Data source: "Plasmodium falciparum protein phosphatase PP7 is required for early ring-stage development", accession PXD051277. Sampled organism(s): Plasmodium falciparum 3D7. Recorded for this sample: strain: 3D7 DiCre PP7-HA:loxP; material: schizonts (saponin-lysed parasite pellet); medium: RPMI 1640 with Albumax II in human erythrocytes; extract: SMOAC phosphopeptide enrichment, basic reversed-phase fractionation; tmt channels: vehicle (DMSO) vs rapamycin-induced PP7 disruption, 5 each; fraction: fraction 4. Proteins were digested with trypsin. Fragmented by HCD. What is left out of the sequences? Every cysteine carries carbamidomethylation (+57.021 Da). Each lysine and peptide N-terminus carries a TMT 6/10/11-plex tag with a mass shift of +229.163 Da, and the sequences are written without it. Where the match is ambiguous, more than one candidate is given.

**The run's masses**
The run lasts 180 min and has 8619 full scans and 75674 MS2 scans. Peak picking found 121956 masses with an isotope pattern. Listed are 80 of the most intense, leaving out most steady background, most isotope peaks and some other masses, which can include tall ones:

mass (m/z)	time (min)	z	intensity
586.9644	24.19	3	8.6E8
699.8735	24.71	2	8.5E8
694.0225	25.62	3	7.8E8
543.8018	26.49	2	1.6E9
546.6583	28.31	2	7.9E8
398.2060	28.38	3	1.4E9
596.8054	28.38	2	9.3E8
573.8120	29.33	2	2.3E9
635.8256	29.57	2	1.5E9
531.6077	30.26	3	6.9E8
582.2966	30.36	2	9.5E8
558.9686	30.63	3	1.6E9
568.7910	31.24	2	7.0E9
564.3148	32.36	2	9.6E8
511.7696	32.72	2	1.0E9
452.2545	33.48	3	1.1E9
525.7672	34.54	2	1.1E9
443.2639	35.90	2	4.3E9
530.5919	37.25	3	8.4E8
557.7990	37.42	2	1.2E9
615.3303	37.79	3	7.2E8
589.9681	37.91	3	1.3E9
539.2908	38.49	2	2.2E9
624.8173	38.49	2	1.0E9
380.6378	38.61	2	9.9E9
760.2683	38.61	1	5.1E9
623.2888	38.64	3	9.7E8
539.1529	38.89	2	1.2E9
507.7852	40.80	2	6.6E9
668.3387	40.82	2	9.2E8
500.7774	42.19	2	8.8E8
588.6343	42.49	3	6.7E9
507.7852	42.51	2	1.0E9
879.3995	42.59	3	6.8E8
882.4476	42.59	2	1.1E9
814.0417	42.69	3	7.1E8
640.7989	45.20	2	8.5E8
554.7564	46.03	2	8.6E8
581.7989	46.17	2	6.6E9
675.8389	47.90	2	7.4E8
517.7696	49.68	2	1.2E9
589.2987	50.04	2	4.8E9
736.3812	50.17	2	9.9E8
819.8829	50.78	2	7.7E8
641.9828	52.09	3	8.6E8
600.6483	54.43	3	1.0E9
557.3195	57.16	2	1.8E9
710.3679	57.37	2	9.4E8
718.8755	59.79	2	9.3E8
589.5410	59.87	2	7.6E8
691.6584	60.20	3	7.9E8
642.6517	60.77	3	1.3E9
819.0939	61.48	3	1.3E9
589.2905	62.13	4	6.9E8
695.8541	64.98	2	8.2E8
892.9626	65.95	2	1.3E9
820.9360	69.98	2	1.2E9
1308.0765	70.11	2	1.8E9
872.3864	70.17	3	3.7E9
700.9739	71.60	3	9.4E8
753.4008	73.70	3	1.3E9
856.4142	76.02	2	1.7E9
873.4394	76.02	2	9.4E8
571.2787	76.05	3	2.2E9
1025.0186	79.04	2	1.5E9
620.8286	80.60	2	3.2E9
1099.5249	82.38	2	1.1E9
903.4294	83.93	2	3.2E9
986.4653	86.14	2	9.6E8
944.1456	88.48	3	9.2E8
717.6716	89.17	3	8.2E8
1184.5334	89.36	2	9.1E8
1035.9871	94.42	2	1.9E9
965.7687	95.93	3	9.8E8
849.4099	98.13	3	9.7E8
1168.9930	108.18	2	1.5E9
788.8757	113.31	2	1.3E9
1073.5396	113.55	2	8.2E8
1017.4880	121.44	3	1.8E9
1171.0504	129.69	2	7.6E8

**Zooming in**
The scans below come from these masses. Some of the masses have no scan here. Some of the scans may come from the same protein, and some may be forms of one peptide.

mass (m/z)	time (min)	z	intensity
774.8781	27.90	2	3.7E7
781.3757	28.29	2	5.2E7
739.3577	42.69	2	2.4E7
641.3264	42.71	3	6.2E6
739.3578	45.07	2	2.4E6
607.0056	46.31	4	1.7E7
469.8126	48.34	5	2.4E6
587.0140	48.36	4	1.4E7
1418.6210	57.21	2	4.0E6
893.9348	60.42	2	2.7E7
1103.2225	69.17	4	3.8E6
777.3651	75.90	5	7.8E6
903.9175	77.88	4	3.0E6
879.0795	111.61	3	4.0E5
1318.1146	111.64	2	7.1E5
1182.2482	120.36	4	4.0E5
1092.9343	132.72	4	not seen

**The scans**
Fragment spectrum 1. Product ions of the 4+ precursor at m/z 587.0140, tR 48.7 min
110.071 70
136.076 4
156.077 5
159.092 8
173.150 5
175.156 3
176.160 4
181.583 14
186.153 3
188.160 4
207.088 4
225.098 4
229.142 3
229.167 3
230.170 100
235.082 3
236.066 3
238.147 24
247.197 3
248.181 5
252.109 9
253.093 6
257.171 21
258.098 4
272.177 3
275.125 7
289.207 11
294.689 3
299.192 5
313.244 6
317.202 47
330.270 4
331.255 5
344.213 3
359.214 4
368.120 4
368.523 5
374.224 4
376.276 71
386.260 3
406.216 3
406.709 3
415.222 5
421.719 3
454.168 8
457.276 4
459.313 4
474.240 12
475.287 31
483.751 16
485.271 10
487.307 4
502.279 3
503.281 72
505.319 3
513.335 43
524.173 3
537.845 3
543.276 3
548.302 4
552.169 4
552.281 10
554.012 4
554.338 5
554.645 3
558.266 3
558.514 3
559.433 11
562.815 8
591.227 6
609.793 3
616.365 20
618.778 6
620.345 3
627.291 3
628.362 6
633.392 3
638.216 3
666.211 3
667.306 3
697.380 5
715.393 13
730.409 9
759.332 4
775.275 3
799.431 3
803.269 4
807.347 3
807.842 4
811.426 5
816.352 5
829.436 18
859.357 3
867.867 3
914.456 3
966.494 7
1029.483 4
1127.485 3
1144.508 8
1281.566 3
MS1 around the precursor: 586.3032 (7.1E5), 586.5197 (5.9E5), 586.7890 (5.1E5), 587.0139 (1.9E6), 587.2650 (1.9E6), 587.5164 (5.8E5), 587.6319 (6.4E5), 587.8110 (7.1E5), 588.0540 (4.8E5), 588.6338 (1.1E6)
Suggested sequence: SWINS[Phospho]DDDHHNSDHK (99%)
Peaks accounted for: 110.071 = immonium H; 159.092 = immonium W; 225.098 = internal-DH-CO; 230.170 = whole tag; 252.109 = internal-HN; 253.093 = internal-DH; 257.171 = y2++; 275.125 = internal-HH; 289.207 = a1; 317.202 = b1; 368.120 = internal-DDH; 368.523 = y7+++; 376.276 = y1; 406.216 = y5-H2O++; 406.709 = y5-NH3++; 415.222 = y5++; 454.168 = internal-HNSD; 475.287 = a2; 483.751 = y6++; 485.271 = b2-H2O; 503.281 = b2; 513.335 = y2; 543.276 = y7-H2O++; 552.281 = y7++; 609.793 = y8++; 616.365 = b3; 628.362 = y3; 667.306 = y9++; 697.380 = y4-H2O; 715.393 = y4; 730.409 = b4; 759.332 = y11-H3PO4++; 799.431 = b5-H3PO4; 811.426 = y5-H2O; 816.352 = y12-H3PO4++; 829.436 = y5; 867.867 = b13-H3PO4++; 914.456 = b6-H3PO4; 966.494 = y6; 1029.483 = b7-H3PO4; 1144.508 = b8-H3PO4; 1281.566 = b9-H3PO4

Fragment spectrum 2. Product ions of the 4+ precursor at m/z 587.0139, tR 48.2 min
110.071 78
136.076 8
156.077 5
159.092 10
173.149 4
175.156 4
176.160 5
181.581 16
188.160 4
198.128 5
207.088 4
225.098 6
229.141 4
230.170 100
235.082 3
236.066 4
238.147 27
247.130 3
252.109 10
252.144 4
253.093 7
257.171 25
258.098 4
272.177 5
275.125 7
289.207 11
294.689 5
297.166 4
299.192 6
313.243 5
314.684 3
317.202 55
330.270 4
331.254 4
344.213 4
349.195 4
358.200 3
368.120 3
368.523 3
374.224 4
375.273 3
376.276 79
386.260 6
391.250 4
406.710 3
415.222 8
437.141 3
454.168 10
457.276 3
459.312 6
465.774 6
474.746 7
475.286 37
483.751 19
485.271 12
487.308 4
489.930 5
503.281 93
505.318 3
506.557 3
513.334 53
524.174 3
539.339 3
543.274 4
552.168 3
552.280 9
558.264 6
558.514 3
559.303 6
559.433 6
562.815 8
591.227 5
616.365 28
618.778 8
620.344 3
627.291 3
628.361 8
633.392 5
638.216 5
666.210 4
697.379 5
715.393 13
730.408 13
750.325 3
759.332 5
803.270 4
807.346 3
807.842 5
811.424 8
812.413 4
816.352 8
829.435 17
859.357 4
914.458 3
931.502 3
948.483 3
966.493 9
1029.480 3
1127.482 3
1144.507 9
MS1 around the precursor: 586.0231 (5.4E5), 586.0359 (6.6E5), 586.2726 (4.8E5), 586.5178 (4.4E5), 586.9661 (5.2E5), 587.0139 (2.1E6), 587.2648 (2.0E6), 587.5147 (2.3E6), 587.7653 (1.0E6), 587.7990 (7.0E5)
Same precursor as scan 1. The peaks in common include that scan's y3, y4, y5, y5++, y6, y6++, y7++ and y7+++.
Suggested sequence: SWINS[Phospho]DDDHHNSDHK (99%)
Peaks accounted for: 110.071 = immonium H; 159.092 = immonium W; 225.098 = internal-DH-CO; 230.170 = whole tag; 247.130 = internal-HH-CO; 252.109 = internal-HN; 253.093 = internal-DH; 257.171 = y2++; 275.125 = internal-HH; 289.207 = a1; 314.684 = y3++; 317.202 = b1; 349.195 = y4-H2O++; 358.200 = y4++; 368.120 = internal-DDH; 368.523 = y7+++; 376.276 = y1; 406.710 = y5-NH3++; 415.222 = y5++; 454.168 = internal-HNSD; 474.746 = y6-H2O++; 475.286 = a2; 483.751 = y6++; 485.271 = b2-H2O; 503.281 = b2; 513.334 = y2; 543.274 = y7-H2O++; 552.280 = y7++; 616.365 = b3; 628.361 = y3; 697.379 = y4-H2O; 715.393 = y4; 730.408 = b4; 759.332 = y11-H3PO4++; 811.424 = y5-H2O; 812.413 = y5-NH3; 816.352 = y12-H3PO4++; 829.435 = y5; 914.458 = b6-H3PO4; 948.483 = y6-H2O; 966.493 = y6; 1029.480 = b7-H3PO4; 1144.507 = b8-H3PO4

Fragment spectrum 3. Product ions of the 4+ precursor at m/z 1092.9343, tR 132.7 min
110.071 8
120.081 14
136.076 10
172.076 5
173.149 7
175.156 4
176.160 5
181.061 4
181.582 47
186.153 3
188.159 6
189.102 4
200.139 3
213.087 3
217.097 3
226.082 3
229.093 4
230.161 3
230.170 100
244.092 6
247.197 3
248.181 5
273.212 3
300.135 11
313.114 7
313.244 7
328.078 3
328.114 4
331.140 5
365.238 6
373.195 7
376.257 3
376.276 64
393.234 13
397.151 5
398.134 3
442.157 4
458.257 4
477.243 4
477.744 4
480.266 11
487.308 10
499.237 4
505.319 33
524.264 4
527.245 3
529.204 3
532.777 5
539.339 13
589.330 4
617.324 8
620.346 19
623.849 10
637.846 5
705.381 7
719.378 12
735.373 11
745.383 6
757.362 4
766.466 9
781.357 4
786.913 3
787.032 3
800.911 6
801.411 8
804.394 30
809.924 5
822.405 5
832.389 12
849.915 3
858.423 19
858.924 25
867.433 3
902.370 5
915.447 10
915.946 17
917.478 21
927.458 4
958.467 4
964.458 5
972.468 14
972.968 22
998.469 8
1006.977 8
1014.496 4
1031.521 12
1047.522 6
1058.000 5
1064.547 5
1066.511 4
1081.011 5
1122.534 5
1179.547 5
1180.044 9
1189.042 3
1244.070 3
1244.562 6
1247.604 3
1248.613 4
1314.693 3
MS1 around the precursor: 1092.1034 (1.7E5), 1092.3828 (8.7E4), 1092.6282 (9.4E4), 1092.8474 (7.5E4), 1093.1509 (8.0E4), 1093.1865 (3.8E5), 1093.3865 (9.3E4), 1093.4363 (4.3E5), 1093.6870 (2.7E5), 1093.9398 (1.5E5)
Suggested sequence: YSHQYRPLYYDNNS[Phospho]FT[Phospho]DENES[Phospho]FNIS[Phospho]DDEK (95%)
Peaks accounted for: 110.071 = immonium H; 120.081 = immonium F; 136.076 = immonium Y; 226.082 = internal-EN-H2O; 229.093 = internal-NN; 230.170 = whole tag; 244.092 = internal-EN; 365.238 = a1; 373.195 = b4++; 376.276 = y1; 393.234 = b1; 480.266 = b2; 487.308 = y2-H2O; 505.319 = y2; 524.264 = b6-NH3++; 532.777 = b6++; 589.330 = a3; 617.324 = b3; 620.346 = y3; 637.846 = b8++; 719.378 = b9++; 735.373 = y4; 745.383 = b4; 800.911 = b10++; 801.411 = b10++ M+1; 804.394 = y5-H3PO4; 849.915 = b11-NH3++; 858.423 = b11++; 858.924 = b11++ M+1; 902.370 = y5; 915.447 = b12++; 915.946 = b12++ M+1; 917.478 = y6-H3PO4; 972.468 = b13++; 972.968 = b13++ M+1; 1006.977 = b14-H3PO4++; 1031.521 = y7-H3PO4; 1047.522 = b6-NH3; 1064.547 = b6

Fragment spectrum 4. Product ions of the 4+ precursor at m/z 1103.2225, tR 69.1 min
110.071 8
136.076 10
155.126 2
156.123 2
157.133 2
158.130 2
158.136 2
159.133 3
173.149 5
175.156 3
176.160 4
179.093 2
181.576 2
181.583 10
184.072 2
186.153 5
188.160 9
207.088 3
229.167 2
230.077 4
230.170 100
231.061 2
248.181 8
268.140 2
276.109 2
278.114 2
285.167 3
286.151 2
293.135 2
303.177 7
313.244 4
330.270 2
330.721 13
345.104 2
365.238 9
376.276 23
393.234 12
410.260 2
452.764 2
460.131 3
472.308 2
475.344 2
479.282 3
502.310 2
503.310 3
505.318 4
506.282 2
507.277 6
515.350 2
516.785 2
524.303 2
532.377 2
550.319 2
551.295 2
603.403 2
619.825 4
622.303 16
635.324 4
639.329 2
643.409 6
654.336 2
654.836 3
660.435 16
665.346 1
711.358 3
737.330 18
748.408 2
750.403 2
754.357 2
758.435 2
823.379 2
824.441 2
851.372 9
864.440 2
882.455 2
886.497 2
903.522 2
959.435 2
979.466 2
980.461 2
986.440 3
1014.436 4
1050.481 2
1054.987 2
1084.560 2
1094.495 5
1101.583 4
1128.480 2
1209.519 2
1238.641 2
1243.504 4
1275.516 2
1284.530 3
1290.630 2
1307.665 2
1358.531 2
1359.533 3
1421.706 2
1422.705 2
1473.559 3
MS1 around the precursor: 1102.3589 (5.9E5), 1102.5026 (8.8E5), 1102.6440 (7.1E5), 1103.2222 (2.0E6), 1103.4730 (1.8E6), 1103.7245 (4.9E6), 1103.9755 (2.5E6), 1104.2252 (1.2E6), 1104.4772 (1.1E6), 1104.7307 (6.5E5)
Suggested sequence: YNDDNYNDDDNKYNDDDILNS[Phospho]HS[Phospho]EQDQRK (55%) or YNDDNYNDDDNKY[Phospho]NDDDILNSHS[Phospho]EQDQRK (40%)
The fragments leave the site open.
Peaks accounted for (best match): 110.071 = immonium H; 136.076 = immonium Y; 230.170 = whole tag; 330.721 = y3++; 345.104 = internal-NDD; 365.238 = a1; 376.276 = y1; 393.234 = b1; 460.131 = internal-NDDD; 479.282 = a2; 507.277 = b2; 515.350 = y2-NH3; 516.785 = y6++; 532.377 = y2; 551.295 = y7-H3PO4++; 619.825 = y8-H3PO4++; 622.303 = b3; 643.409 = y3-NH3; 660.435 = y3; 737.330 = b4; 750.403 = internal-DNKY; 758.435 = y4-NH3; 823.379 = a5; 851.372 = b5; 886.497 = y5-NH3; 903.522 = y5; 986.440 = a6; 1014.436 = b6; 1101.583 = y7-H3PO4; 1128.480 = b7; 1238.641 = y8-H3PO4; 1243.504 = b8; 1275.516 = b17-NH3++; 1358.531 = b9; 1359.533 = b9 M+1; 1473.559 = b10

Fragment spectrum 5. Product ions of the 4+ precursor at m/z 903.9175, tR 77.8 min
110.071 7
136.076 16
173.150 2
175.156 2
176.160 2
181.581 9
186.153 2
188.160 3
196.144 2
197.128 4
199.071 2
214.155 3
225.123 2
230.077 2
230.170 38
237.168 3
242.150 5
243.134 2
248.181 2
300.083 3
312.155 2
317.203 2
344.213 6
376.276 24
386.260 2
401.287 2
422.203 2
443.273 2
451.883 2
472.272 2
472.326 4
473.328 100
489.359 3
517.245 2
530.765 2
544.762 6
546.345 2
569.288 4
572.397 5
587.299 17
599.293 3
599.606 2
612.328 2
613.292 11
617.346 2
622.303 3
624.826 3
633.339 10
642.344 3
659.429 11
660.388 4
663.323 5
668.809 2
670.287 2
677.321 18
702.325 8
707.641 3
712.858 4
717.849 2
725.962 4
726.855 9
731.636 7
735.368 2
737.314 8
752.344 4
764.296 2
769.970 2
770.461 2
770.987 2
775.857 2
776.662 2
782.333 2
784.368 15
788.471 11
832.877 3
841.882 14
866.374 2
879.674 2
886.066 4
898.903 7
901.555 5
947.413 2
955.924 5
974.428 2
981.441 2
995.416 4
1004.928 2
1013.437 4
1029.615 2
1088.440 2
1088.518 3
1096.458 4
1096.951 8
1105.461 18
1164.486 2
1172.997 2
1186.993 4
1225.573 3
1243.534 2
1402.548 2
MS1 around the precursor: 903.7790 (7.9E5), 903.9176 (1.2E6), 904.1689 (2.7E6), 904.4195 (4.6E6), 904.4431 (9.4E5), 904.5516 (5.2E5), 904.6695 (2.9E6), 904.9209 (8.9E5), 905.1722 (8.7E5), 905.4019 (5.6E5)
Suggested sequence: NQDDRTEHQVDDNNDS[Phospho]DYLQIESVPK (99%)
Peaks accounted for: 110.071 = immonium H; 136.076 = immonium Y; 197.128 = internal-VP; 214.155 = internal-LQ-CO; 225.123 = internal-IE-H2O; 230.077 = internal-DN; 230.170 = whole tag; 237.168 = y2++; 242.150 = internal-LQ; 243.134 = internal-IE; 344.213 = b1; 376.276 = y1; 451.883 = b9+++; 472.272 = b2; 473.328 = y2; 544.762 = b7++; 569.288 = b3-H2O; 572.397 = y3; 587.299 = b3; 599.606 = b13+++; 613.292 = b8++; 659.429 = y4; 668.809 = b9-NH3++; 677.321 = b9++; 702.325 = b4; 717.849 = b10-H2O++; 726.855 = b10++; 769.970 = b17+++; 770.461 = y5-H2O; 775.857 = b11-NH3++; 784.368 = b11++; 788.471 = y5; 832.877 = b12-H2O++; 841.882 = b12++; 898.903 = b13++; 901.555 = y6; 947.413 = b14-NH3++; 955.924 = b14++; 1004.928 = b15-NH3++; 1013.437 = b15++; 1029.615 = y7; 1088.518 = b7; 1105.461 = b17-H3PO4++; 1186.993 = b18-H3PO4++; 1225.573 = b8; 1243.534 = b19-H3PO4++

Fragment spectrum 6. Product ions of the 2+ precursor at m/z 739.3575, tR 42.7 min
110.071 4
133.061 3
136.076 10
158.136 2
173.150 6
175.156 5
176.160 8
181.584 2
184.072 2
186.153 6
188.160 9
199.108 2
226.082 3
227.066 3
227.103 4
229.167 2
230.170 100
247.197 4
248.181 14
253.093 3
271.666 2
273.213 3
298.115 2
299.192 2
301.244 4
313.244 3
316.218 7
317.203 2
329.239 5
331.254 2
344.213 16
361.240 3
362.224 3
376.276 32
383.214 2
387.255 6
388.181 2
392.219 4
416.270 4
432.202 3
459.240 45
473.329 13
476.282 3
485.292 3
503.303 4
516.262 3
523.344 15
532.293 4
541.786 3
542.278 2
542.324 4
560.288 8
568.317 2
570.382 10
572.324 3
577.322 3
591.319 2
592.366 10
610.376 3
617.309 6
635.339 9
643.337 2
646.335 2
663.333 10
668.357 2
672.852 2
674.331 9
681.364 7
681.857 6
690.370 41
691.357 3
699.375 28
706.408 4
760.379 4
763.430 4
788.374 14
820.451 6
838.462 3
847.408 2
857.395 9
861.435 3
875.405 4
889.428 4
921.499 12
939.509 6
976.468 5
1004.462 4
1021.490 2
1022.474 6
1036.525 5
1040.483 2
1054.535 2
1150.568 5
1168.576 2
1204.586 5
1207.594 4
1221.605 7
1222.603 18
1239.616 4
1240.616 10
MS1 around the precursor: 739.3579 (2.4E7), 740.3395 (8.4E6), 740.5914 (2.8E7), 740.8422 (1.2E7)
Suggested sequence: NDTGGNS[Phospho]FK (99%)
Peaks accounted for: 230.170 = whole tag; 316.218 = a1; 344.213 = b1; 376.276 = y1; 459.240 = b2; 523.344 = y2; 532.293 = a3; 542.278 = b3-H2O; 560.288 = b3; 592.366 = y3-H3PO4; 617.309 = b4; 646.335 = a5; 674.331 = b5; 690.370 = precursor-H3PO4++; 706.408 = y4-H3PO4; 760.379 = a6; 763.430 = y5-H3PO4; 788.374 = b6; 820.451 = y6-H3PO4; 857.395 = b7-H3PO4; 921.499 = y7-H3PO4; 1004.462 = b8-H3PO4; 1036.525 = y8-H3PO4

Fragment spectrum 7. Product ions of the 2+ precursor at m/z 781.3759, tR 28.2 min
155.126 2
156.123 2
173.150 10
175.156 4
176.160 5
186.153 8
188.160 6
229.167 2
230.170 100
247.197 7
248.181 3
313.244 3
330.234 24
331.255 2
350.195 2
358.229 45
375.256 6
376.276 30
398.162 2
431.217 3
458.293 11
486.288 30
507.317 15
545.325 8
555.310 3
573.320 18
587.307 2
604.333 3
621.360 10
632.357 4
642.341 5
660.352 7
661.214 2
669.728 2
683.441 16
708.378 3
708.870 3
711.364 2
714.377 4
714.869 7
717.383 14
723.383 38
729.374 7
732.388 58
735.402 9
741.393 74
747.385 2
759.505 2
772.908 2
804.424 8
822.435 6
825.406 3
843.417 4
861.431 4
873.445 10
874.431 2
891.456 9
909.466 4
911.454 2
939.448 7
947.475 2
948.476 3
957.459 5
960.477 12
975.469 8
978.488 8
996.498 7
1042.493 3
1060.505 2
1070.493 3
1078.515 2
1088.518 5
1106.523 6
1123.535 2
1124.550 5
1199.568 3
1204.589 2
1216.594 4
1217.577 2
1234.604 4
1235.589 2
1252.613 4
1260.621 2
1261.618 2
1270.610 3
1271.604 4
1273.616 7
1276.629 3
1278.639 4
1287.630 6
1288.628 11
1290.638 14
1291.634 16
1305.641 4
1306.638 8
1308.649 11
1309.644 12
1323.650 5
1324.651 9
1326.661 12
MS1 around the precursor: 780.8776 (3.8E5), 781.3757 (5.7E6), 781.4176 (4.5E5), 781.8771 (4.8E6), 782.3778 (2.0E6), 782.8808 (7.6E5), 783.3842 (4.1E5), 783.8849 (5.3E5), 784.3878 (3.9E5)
Suggested sequence: QQSSS[Phospho]NNMK (80%) or QQSS[Phospho]SNNMK (15%)
The fragments leave the site open.
Peaks accounted for (best match): 230.170 = whole tag; 330.234 = a1; 358.229 = b1; 376.276 = y1; 458.293 = a2; 486.288 = b2; 507.317 = y2; 545.325 = a3; 555.310 = b3-H2O; 573.320 = b3; 604.333 = y3-NH3; 621.360 = y3; 632.357 = a4; 642.341 = b4-H2O; 660.352 = b4; 729.374 = b5-H3PO4; 732.388 = precursor-H3PO4++; 735.402 = y4; 804.424 = y5-H3PO4; 843.417 = b6-H3PO4; 891.456 = y6-H3PO4; 957.459 = b7-H3PO4; 978.488 = y7-H3PO4

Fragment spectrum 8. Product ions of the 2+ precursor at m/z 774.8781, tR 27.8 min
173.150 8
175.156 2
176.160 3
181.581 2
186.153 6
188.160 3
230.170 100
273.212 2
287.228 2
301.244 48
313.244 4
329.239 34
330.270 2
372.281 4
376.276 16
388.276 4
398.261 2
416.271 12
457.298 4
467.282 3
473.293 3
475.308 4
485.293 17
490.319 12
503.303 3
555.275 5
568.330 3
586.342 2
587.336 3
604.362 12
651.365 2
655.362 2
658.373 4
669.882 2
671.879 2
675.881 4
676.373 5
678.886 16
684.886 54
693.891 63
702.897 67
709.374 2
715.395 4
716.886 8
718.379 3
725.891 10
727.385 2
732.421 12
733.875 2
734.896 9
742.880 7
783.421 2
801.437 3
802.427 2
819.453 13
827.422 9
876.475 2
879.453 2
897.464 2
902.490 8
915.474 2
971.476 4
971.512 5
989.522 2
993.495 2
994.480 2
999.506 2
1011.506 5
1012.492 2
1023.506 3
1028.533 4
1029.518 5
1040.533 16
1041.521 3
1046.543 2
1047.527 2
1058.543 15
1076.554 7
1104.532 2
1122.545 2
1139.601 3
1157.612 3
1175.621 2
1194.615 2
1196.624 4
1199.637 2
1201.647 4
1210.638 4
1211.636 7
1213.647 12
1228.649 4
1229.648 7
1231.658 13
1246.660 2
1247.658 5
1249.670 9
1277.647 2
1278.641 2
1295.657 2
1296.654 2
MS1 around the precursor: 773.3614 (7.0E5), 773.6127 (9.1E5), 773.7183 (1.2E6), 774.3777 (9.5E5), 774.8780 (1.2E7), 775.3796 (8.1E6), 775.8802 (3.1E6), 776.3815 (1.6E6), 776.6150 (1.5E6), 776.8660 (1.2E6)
Suggested sequence: VSS[Phospho]M[Oxidation]SQNNK (95%)
Peaks accounted for: 230.170 = whole tag; 301.244 = a1; 329.239 = b1; 376.276 = y1; 388.276 = a2; 398.261 = b2-H2O; 416.271 = b2; 473.293 = y2-NH3; 485.293 = b3-H3PO4; 490.319 = y2; 555.275 = a3; 587.336 = y3-NH3; 604.362 = y3; 715.395 = y4-NH3; 725.891 = precursor-H3PO4++; 732.421 = y4; 742.880 = precursor-CH4SO++; 801.437 = y5-H2O; 802.427 = y5-NH3; 819.453 = y5; 902.490 = y6-CH4SO; 1122.545 = y8-H3PO4

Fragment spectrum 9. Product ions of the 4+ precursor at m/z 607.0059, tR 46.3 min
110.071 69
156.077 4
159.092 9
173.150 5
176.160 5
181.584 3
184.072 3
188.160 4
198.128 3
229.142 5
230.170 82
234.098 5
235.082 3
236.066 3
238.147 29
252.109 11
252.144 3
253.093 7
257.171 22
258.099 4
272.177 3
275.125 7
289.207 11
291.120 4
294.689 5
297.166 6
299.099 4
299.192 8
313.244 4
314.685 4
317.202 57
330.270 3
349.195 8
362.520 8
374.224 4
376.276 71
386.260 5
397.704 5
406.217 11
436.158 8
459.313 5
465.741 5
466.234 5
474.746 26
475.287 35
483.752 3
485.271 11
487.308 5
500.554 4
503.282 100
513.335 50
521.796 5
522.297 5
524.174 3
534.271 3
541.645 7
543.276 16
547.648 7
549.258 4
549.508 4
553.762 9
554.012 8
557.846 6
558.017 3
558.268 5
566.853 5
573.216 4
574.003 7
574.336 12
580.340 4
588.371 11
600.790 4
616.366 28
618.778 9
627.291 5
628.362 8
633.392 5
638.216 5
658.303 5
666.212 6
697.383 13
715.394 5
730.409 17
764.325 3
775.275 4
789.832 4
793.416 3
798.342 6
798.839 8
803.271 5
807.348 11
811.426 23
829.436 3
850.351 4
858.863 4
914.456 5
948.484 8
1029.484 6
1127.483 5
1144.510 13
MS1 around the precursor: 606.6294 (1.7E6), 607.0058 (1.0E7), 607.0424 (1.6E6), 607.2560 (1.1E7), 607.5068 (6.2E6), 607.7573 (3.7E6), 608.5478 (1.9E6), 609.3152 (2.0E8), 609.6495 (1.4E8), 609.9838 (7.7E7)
Relative to scan 1, the neutral mass is about 79.97 Da heavier. The peaks in common include that scan's b1, b2, b3, b4, y1, y2, y2++ and y3.
Suggested sequence: SWINS[Phospho]DDDHHNS[Phospho]DHK (99%)
Peaks accounted for: 110.071 = immonium H; 159.092 = immonium W; 230.170 = whole tag; 252.109 = internal-HN; 253.093 = internal-DH; 257.171 = y2++; 275.125 = internal-HH; 289.207 = a1; 314.685 = y3++; 317.202 = b1; 349.195 = y4-H3PO4++; 376.276 = y1; 406.217 = y5-H3PO4++; 474.746 = y6-H3PO4++; 475.287 = a2; 485.271 = b2-H2O; 503.282 = b2; 513.335 = y2; 543.276 = y7-H3PO4++; 588.371 = a3; 600.790 = y8-H3PO4++; 616.366 = b3; 628.362 = y3; 658.303 = y9-H3PO4++; 697.383 = y4-H3PO4; 730.409 = b4; 811.426 = y5-H3PO4; 914.456 = b6-H3PO4; 948.484 = y6-H3PO4; 1029.484 = b7-H3PO4; 1144.510 = b8-H3PO4

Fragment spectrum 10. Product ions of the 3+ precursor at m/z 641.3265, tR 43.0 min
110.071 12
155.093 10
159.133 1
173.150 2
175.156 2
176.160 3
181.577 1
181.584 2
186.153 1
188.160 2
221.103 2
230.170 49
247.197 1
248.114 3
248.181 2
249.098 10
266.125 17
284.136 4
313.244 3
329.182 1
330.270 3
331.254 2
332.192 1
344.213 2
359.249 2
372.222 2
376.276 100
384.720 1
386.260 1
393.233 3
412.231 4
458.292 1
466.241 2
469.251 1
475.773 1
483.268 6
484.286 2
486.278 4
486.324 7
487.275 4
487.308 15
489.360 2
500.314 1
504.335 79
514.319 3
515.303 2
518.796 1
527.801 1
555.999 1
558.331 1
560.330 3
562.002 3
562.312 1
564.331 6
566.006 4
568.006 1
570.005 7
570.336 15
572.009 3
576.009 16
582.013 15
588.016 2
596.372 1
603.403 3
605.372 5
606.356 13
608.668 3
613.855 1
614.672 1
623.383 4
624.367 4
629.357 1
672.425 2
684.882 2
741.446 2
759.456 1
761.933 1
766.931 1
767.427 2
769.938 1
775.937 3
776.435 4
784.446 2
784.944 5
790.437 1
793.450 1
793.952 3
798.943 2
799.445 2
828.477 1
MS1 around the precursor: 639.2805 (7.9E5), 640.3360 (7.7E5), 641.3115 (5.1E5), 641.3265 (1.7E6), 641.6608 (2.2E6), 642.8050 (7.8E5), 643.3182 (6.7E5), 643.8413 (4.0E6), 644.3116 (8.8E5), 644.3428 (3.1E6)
Suggested sequence: NRERLS[Phospho]SS[Phospho]NLK (85%) or NRERLS[Phospho]S[Phospho]SNLK (10%)
The fragments leave the site open.
Peaks accounted for (best match): 230.170 = whole tag; 344.213 = b1; 359.249 = y1-NH3; 376.276 = y1; 384.720 = b4-NH3++; 393.233 = b4++; 484.286 = b6-H3PO4++; 489.360 = y2; 500.314 = b2; 527.801 = b7-H3PO4++; 603.403 = y3; 608.668 = precursor-H3PO4+++; 629.357 = b3; 672.425 = y4-H3PO4; 759.456 = y5-H3PO4

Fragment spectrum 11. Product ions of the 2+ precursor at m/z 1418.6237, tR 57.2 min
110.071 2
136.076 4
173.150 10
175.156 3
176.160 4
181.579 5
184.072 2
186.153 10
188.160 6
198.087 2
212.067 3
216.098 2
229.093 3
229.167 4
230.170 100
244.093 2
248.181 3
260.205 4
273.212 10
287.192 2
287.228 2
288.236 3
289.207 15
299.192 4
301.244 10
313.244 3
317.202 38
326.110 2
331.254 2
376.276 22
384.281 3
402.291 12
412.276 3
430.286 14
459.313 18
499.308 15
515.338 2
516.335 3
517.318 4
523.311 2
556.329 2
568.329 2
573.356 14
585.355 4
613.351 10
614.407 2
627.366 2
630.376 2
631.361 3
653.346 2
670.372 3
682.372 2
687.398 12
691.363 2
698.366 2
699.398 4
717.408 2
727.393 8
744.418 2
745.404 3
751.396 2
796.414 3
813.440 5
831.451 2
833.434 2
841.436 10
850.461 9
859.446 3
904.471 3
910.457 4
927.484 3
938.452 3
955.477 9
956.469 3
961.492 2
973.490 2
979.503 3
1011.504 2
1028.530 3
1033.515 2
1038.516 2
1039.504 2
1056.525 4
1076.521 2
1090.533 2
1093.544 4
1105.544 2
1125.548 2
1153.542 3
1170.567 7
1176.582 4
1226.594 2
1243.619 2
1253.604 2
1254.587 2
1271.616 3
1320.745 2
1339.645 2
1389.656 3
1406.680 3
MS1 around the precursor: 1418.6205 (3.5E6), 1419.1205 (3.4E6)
Suggested sequence: SISNNNNT[Phospho]NTYM[Oxidation]NEYNNM[Oxidation]K (60%) or SISNNNNTNTYM[Oxidation]NEY[Phospho]NNM[Oxidation]K (20%) or SISNNNNTNTY[Phospho]M[Oxidation]NEYNNM[Oxidation]K (10%) or SISNNNNTNT[Phospho]YM[Oxidation]NEYNNM[Oxidation]K (5%)
The fragments leave the site open.
Peaks accounted for (best match): 136.076 = immonium Y; 230.170 = whole tag; 289.207 = a1; 317.202 = b1; 376.276 = y1; 402.291 = a2; 412.276 = b2-H2O; 430.286 = b2; 459.313 = y2-CH4SO; 499.308 = b3-H2O; 517.318 = b3; 523.311 = y2; 573.356 = y3-CH4SO; 613.351 = b4-H2O; 631.361 = b4; 687.398 = y4-CH4SO; 717.408 = a5; 727.393 = b5-H2O; 745.404 = b5; 751.396 = y4; 831.451 = a6; 841.436 = b6-H2O; 850.461 = y5-CH4SO; 859.446 = b6; 955.477 = b7-H2O; 956.469 = b7-NH3; 973.490 = b7; 979.503 = y6-CH4SO; 1056.525 = b8-H3PO4; 1093.544 = y7-CH4SO; 1170.567 = b9-H3PO4; 1271.616 = b10-H3PO4

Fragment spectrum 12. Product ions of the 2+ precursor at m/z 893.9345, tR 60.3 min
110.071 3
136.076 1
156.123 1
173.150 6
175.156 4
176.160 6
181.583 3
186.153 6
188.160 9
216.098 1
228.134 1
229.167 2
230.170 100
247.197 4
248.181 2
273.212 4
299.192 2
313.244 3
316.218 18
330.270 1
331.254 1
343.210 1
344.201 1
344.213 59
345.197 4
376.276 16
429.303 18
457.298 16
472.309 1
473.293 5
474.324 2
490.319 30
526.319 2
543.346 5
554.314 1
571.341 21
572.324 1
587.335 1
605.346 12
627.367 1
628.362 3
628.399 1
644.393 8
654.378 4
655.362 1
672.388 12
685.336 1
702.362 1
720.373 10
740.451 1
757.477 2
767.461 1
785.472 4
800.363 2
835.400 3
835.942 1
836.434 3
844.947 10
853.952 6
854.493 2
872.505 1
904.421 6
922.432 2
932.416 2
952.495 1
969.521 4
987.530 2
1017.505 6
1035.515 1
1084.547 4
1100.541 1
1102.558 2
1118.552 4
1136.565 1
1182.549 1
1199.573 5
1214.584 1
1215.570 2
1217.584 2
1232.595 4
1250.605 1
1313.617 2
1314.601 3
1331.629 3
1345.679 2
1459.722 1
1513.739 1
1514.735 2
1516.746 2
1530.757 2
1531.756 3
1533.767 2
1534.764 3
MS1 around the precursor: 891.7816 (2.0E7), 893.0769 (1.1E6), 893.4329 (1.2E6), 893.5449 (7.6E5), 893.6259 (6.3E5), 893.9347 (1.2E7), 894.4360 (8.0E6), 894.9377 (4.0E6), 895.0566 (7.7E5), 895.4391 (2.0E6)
Suggested sequence: NINTLS[Phospho]DDDNK (99%)
Peaks accounted for: 216.098 = internal-NT; 228.134 = internal-IN; 230.170 = whole tag; 316.218 = a1; 344.213 = b1; 376.276 = y1; 429.303 = a2; 457.298 = b2; 472.309 = y2-H2O; 473.293 = y2-NH3; 490.319 = y2; 543.346 = a3; 554.314 = b3-NH3; 571.341 = b3; 587.335 = y3-H2O; 605.346 = y3; 644.393 = a4; 654.378 = b4-H2O; 655.362 = b4-NH3; 672.388 = b4; 702.362 = y4-H2O; 720.373 = y4; 757.477 = a5; 767.461 = b5-H2O; 785.472 = b5; 835.400 = y5; 844.947 = precursor-H3PO4++; 854.493 = b6-H3PO4; 904.421 = y6-H3PO4; 969.521 = b7-H3PO4; 1017.505 = y7-H3PO4; 1084.547 = b8-H3PO4; 1118.552 = y8-H3PO4; 1199.573 = b9-H3PO4; 1232.595 = y9-H3PO4; 1313.617 = b10-H3PO4; 1345.679 = y10-H3PO4

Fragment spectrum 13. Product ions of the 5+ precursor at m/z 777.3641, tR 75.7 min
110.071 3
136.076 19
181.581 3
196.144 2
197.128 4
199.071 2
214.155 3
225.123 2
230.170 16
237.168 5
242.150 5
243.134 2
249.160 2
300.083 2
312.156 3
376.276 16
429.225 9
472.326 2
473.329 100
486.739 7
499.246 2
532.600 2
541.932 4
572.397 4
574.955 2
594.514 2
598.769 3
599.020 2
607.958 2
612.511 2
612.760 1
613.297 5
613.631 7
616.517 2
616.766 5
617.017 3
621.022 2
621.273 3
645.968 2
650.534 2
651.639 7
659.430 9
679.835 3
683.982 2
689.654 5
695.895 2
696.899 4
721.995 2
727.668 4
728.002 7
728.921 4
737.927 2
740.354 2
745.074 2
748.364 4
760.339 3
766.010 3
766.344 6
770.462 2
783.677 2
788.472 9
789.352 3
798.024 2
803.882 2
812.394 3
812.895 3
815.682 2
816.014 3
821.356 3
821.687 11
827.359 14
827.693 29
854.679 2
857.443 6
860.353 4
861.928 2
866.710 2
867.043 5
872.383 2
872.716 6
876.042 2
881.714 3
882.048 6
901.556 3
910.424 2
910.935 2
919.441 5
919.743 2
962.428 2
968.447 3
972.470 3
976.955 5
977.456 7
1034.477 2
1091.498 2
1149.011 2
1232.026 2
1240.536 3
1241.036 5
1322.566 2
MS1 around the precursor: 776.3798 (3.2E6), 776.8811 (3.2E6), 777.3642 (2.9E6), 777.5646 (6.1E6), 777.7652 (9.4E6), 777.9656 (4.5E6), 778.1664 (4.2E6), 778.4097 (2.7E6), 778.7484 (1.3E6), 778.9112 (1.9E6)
Relative to scan 5, the neutral mass is about 270.14 Da heavier. Recurring here: that scan's y1, y2, y2++, y3, y4, y5 and y6. Moved by the same mass, divided by the ion's charge: scan 5's b3 to 857.443 (b5 here), b4 to 972.470 (b6 here), b7++ to 679.835 (b9++ here), b8++ to 748.364 (b10++ here), b9++ to 812.394 (b11++ here).
Suggested sequence: NRNQDDRTEHQVDDNNDS[Phospho]DYLQIESVPK (90%) or NRNQDDRTEHQVDDNNDSDY[Phospho]LQIESVPK (10%)
The fragments leave the site open.
Peaks accounted for (best match): 110.071 = immonium H; 136.076 = immonium Y; 197.128 = internal-VP; 225.123 = internal-IE-H2O; 230.170 = whole tag; 237.168 = y2++; 242.150 = b2-NH3++; 243.134 = internal-IE; 376.276 = y1; 429.225 = b5++; 473.329 = y2; 486.739 = b6++; 499.246 = b10+++; 541.932 = b11+++; 572.397 = y3; 574.955 = b12+++; 613.297 = b13+++; 613.631 = b13+++ M+1; 651.639 = b14+++; 659.430 = y4; 679.835 = b9++; 689.654 = b15+++; 727.668 = b16+++; 728.002 = b16+++ M+1; 748.364 = b10++; 766.010 = b17+++; 766.344 = b17+++ M+1; 770.462 = y5-H2O; 788.472 = y5; 803.882 = b11-NH3++; 812.394 = b11++; 812.895 = b11++ M+1; 857.443 = b5; 861.928 = b12++; 901.556 = y6; 910.935 = b13-NH3++; 919.441 = b13++; 968.447 = b14-NH3++; 972.470 = b6; 976.955 = b14++; 977.456 = b14++ M+1; 1240.536 = b19-H3PO4++; 1241.036 = b19-H3PO4++ M+1

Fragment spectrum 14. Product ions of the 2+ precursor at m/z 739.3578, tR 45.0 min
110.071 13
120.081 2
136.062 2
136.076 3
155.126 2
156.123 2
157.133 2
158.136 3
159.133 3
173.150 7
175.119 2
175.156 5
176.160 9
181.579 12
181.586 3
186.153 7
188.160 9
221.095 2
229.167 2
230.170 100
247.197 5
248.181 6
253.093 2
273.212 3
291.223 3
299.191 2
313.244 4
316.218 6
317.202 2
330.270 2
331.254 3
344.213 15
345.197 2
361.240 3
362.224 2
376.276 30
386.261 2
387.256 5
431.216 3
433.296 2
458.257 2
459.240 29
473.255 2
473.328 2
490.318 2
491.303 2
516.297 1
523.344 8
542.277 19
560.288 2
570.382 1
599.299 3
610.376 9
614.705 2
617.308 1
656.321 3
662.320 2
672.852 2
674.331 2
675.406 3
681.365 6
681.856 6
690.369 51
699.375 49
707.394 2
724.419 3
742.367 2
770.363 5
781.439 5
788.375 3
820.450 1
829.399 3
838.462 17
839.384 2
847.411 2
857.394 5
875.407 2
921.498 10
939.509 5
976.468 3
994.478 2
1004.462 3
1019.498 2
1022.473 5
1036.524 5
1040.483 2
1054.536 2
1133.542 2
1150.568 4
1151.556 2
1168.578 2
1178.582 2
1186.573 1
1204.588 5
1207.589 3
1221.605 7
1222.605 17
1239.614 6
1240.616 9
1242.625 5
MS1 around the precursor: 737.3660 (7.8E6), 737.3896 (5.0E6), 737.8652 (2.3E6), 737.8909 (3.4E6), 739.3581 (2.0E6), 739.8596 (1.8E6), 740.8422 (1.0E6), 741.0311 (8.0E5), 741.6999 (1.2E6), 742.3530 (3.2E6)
Same precursor as scan 6, but 2 min later. A modification may sit on another residue here, which would move the fragments between the two sites. Recurring here: that scan's b1, b2, y1 and y2.
Suggested sequence: NDT[Phospho]GGNSFK (99%)
Peaks accounted for: 120.081 = immonium F; 230.170 = whole tag; 316.218 = a1; 344.213 = b1; 376.276 = y1; 459.240 = b2; 523.344 = y2; 542.277 = b3-H3PO4; 599.299 = b4-H3PO4; 610.376 = y3; 656.321 = b5-H3PO4; 690.369 = precursor-H3PO4++; 707.394 = y4-NH3; 724.419 = y4; 770.363 = b6-H3PO4; 781.439 = y5; 820.450 = y6-H2O; 838.462 = y6; 857.394 = b7-H3PO4; 921.498 = y7-H3PO4; 1004.462 = b8-H3PO4; 1036.524 = y8-H3PO4

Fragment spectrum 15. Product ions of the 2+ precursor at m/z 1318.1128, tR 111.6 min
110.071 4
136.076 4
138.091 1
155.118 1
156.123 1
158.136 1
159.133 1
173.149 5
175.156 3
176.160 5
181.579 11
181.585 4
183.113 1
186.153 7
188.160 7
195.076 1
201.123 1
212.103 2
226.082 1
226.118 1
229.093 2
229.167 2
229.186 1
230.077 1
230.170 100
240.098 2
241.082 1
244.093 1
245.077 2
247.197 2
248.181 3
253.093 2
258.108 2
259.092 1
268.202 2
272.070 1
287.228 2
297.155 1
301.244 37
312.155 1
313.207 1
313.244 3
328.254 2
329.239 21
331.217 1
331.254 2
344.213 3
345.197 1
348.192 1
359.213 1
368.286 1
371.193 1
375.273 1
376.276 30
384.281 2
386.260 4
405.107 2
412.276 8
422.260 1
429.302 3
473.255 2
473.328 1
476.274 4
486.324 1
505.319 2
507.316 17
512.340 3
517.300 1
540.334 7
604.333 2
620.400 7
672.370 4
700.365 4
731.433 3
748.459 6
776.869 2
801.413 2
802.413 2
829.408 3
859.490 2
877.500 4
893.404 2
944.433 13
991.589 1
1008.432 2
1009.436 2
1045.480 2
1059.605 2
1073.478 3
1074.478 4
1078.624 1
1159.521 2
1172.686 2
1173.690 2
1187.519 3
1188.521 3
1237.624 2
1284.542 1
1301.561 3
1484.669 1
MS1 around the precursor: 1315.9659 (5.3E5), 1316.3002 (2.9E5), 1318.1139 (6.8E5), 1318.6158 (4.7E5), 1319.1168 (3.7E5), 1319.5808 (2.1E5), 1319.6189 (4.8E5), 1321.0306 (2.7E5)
Suggested sequence: VM[Oxidation]QCEDENNLS[Phospho]IEQIMK (99%)
Peaks accounted for: 230.170 = whole tag; 301.244 = a1; 329.239 = b1; 371.193 = internal-IEQ; 376.276 = y1; 405.107 = internal-CED; 412.276 = b2-CH4SO; 476.274 = b2; 507.316 = y2; 540.334 = b3-CH4SO; 604.333 = b3; 620.400 = y3; 700.365 = b4-CH4SO; 731.433 = y4-NH3; 748.459 = y4; 829.408 = b5-CH4SO; 859.490 = y5-H2O; 877.500 = y5; 893.404 = b5; 944.433 = b6-CH4SO; 1008.432 = b6; 1009.436 = b6 M+1; 1059.605 = y7-H3PO4; 1073.478 = b7-CH4SO; 1172.686 = y8-H3PO4; 1173.690 = y8-H3PO4 M+1; 1187.519 = b8-CH4SO; 1188.521 = b8-CH4SO M+1; 1301.561 = b9-CH4SO

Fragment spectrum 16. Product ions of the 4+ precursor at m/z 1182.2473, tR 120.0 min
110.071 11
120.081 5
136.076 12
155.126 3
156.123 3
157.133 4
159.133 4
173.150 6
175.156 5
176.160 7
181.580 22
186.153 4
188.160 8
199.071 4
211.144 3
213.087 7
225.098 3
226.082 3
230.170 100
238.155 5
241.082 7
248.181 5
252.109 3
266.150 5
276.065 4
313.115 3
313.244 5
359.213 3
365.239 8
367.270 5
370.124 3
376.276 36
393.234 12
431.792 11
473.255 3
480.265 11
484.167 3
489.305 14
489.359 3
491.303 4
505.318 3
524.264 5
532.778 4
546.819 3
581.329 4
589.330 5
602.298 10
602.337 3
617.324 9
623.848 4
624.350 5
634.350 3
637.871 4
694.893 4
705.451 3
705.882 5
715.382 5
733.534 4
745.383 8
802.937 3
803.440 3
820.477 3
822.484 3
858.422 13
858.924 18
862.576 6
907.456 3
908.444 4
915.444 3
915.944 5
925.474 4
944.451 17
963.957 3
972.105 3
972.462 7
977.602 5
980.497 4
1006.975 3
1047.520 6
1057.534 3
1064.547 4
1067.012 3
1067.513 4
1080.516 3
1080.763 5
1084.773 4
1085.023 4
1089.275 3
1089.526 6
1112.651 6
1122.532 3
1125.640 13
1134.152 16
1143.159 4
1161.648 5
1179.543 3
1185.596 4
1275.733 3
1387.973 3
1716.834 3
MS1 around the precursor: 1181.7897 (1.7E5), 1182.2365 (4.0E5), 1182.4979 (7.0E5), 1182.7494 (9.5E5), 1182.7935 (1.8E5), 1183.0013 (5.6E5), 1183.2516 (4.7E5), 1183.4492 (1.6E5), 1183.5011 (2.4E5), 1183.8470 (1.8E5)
Against scan 3, the neutral mass is about 357.25 Da heavier. Recurring here: that scan's b3, b4, b6, b6++, b11++, b12++, b13++ and y1. Moved by the same mass: that scan's y2 to 862.576 (y3 here), y3 to 977.602 (y4 here).
Suggested sequence: YSHQYRPLYYDNNS[Phospho]FT[Phospho]DENES[Phospho]FNIS[Phospho]DDEKK (95%)
Peaks accounted for: 110.071 = immonium H; 120.081 = immonium F; 136.076 = immonium Y; 230.170 = whole tag; 365.239 = a1; 367.270 = y2++; 376.276 = y1; 393.234 = b1; 431.792 = y3++; 480.265 = b2; 489.305 = y4++; 524.264 = b6-NH3++; 532.778 = b6++; 546.819 = y5++; 581.329 = y6-H3PO4++; 589.330 = a3; 602.337 = internal-DEK; 617.324 = b3; 637.871 = y7-H3PO4++; 694.893 = y8-H3PO4++; 733.534 = y2; 745.383 = b4; 858.422 = b11++; 858.924 = b11++ M+1; 862.576 = y3; 908.444 = b5; 915.444 = b12++; 915.944 = b12++ M+1; 963.957 = b13-NH3++; 972.462 = b13++; 977.602 = y4; 1006.975 = b14-H3PO4++; 1047.520 = b6-NH3; 1064.547 = b6; 1080.516 = b15-H3PO4++; 1161.648 = y6-H3PO4

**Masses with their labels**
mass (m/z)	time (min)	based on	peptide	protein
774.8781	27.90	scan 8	VSS[Phospho]M[Oxidation]SQNNK	Uncharacterized protein (Q8IJP6)
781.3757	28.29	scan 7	QQSSS[Phospho]NNMK (site uncertain)	Uncharacterized protein (Q8IJP6)
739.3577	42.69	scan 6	NDTGGNS[Phospho]FK	K1
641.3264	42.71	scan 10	NRERLS[Phospho]SS[Phospho]NLK (site uncertain)	K1
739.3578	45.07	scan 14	NDT[Phospho]GGNSFK	K1
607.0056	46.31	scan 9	SWINS[Phospho]DDDHHNS[Phospho]DHK	K1
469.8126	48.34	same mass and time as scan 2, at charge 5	SWINS[Phospho]DDDHHNSDHK	K1
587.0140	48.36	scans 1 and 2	SWINS[Phospho]DDDHHNSDHK	K1
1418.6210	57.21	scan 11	SISNNNNT[Phospho]NTYM[Oxidation]NEYNNM[Oxidation]K (site uncertain)	Uncharacterized protein (Q8IJP6)
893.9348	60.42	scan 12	NINTLS[Phospho]DDDNK	K1
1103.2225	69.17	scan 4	YNDDNYNDDDNKYNDDDILNS[Phospho]HS[Phospho]EQDQRK (site uncertain)	K1
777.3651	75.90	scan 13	NRNQDDRTEHQVDDNNDS[Phospho]DYLQIESVPK (site uncertain)	K1
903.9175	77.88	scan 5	NQDDRTEHQVDDNNDS[Phospho]DYLQIESVPK	K1
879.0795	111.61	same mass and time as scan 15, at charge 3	VM[Oxidation]QCEDENNLS[Phospho]IEQIMK	Uncharacterized protein (Q8IJP6)
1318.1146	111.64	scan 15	VM[Oxidation]QCEDENNLS[Phospho]IEQIMK	Uncharacterized protein (Q8IJP6)
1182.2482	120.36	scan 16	YSHQYRPLYYDNNS[Phospho]FT[Phospho]DENES[Phospho]FNIS[Phospho]DDEKK	K1
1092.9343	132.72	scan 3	YSHQYRPLYYDNNS[Phospho]FT[Phospho]DENES[Phospho]FNIS[Phospho]DDEK	K1

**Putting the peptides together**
- Scans 1, 2, 3, 4, 5, 6, 9, 10, 12, 13, 14 and 16: 9 peptides of Potassium channel K1 (K1, Q8I5E6). These scans cover residues 118-147, 245-273, 289-297, 485-495, 1086-1096, 1364-1378 and 1439-1466 of its 1966 residues.
- Scans 7, 8, 11 and 15: 4 peptides of Uncharacterized protein (PF3D7_1014900, Q8IJP6). These scans cover residues 2026-2034, 2046-2064 and 2193-2218 of its 2279 residues.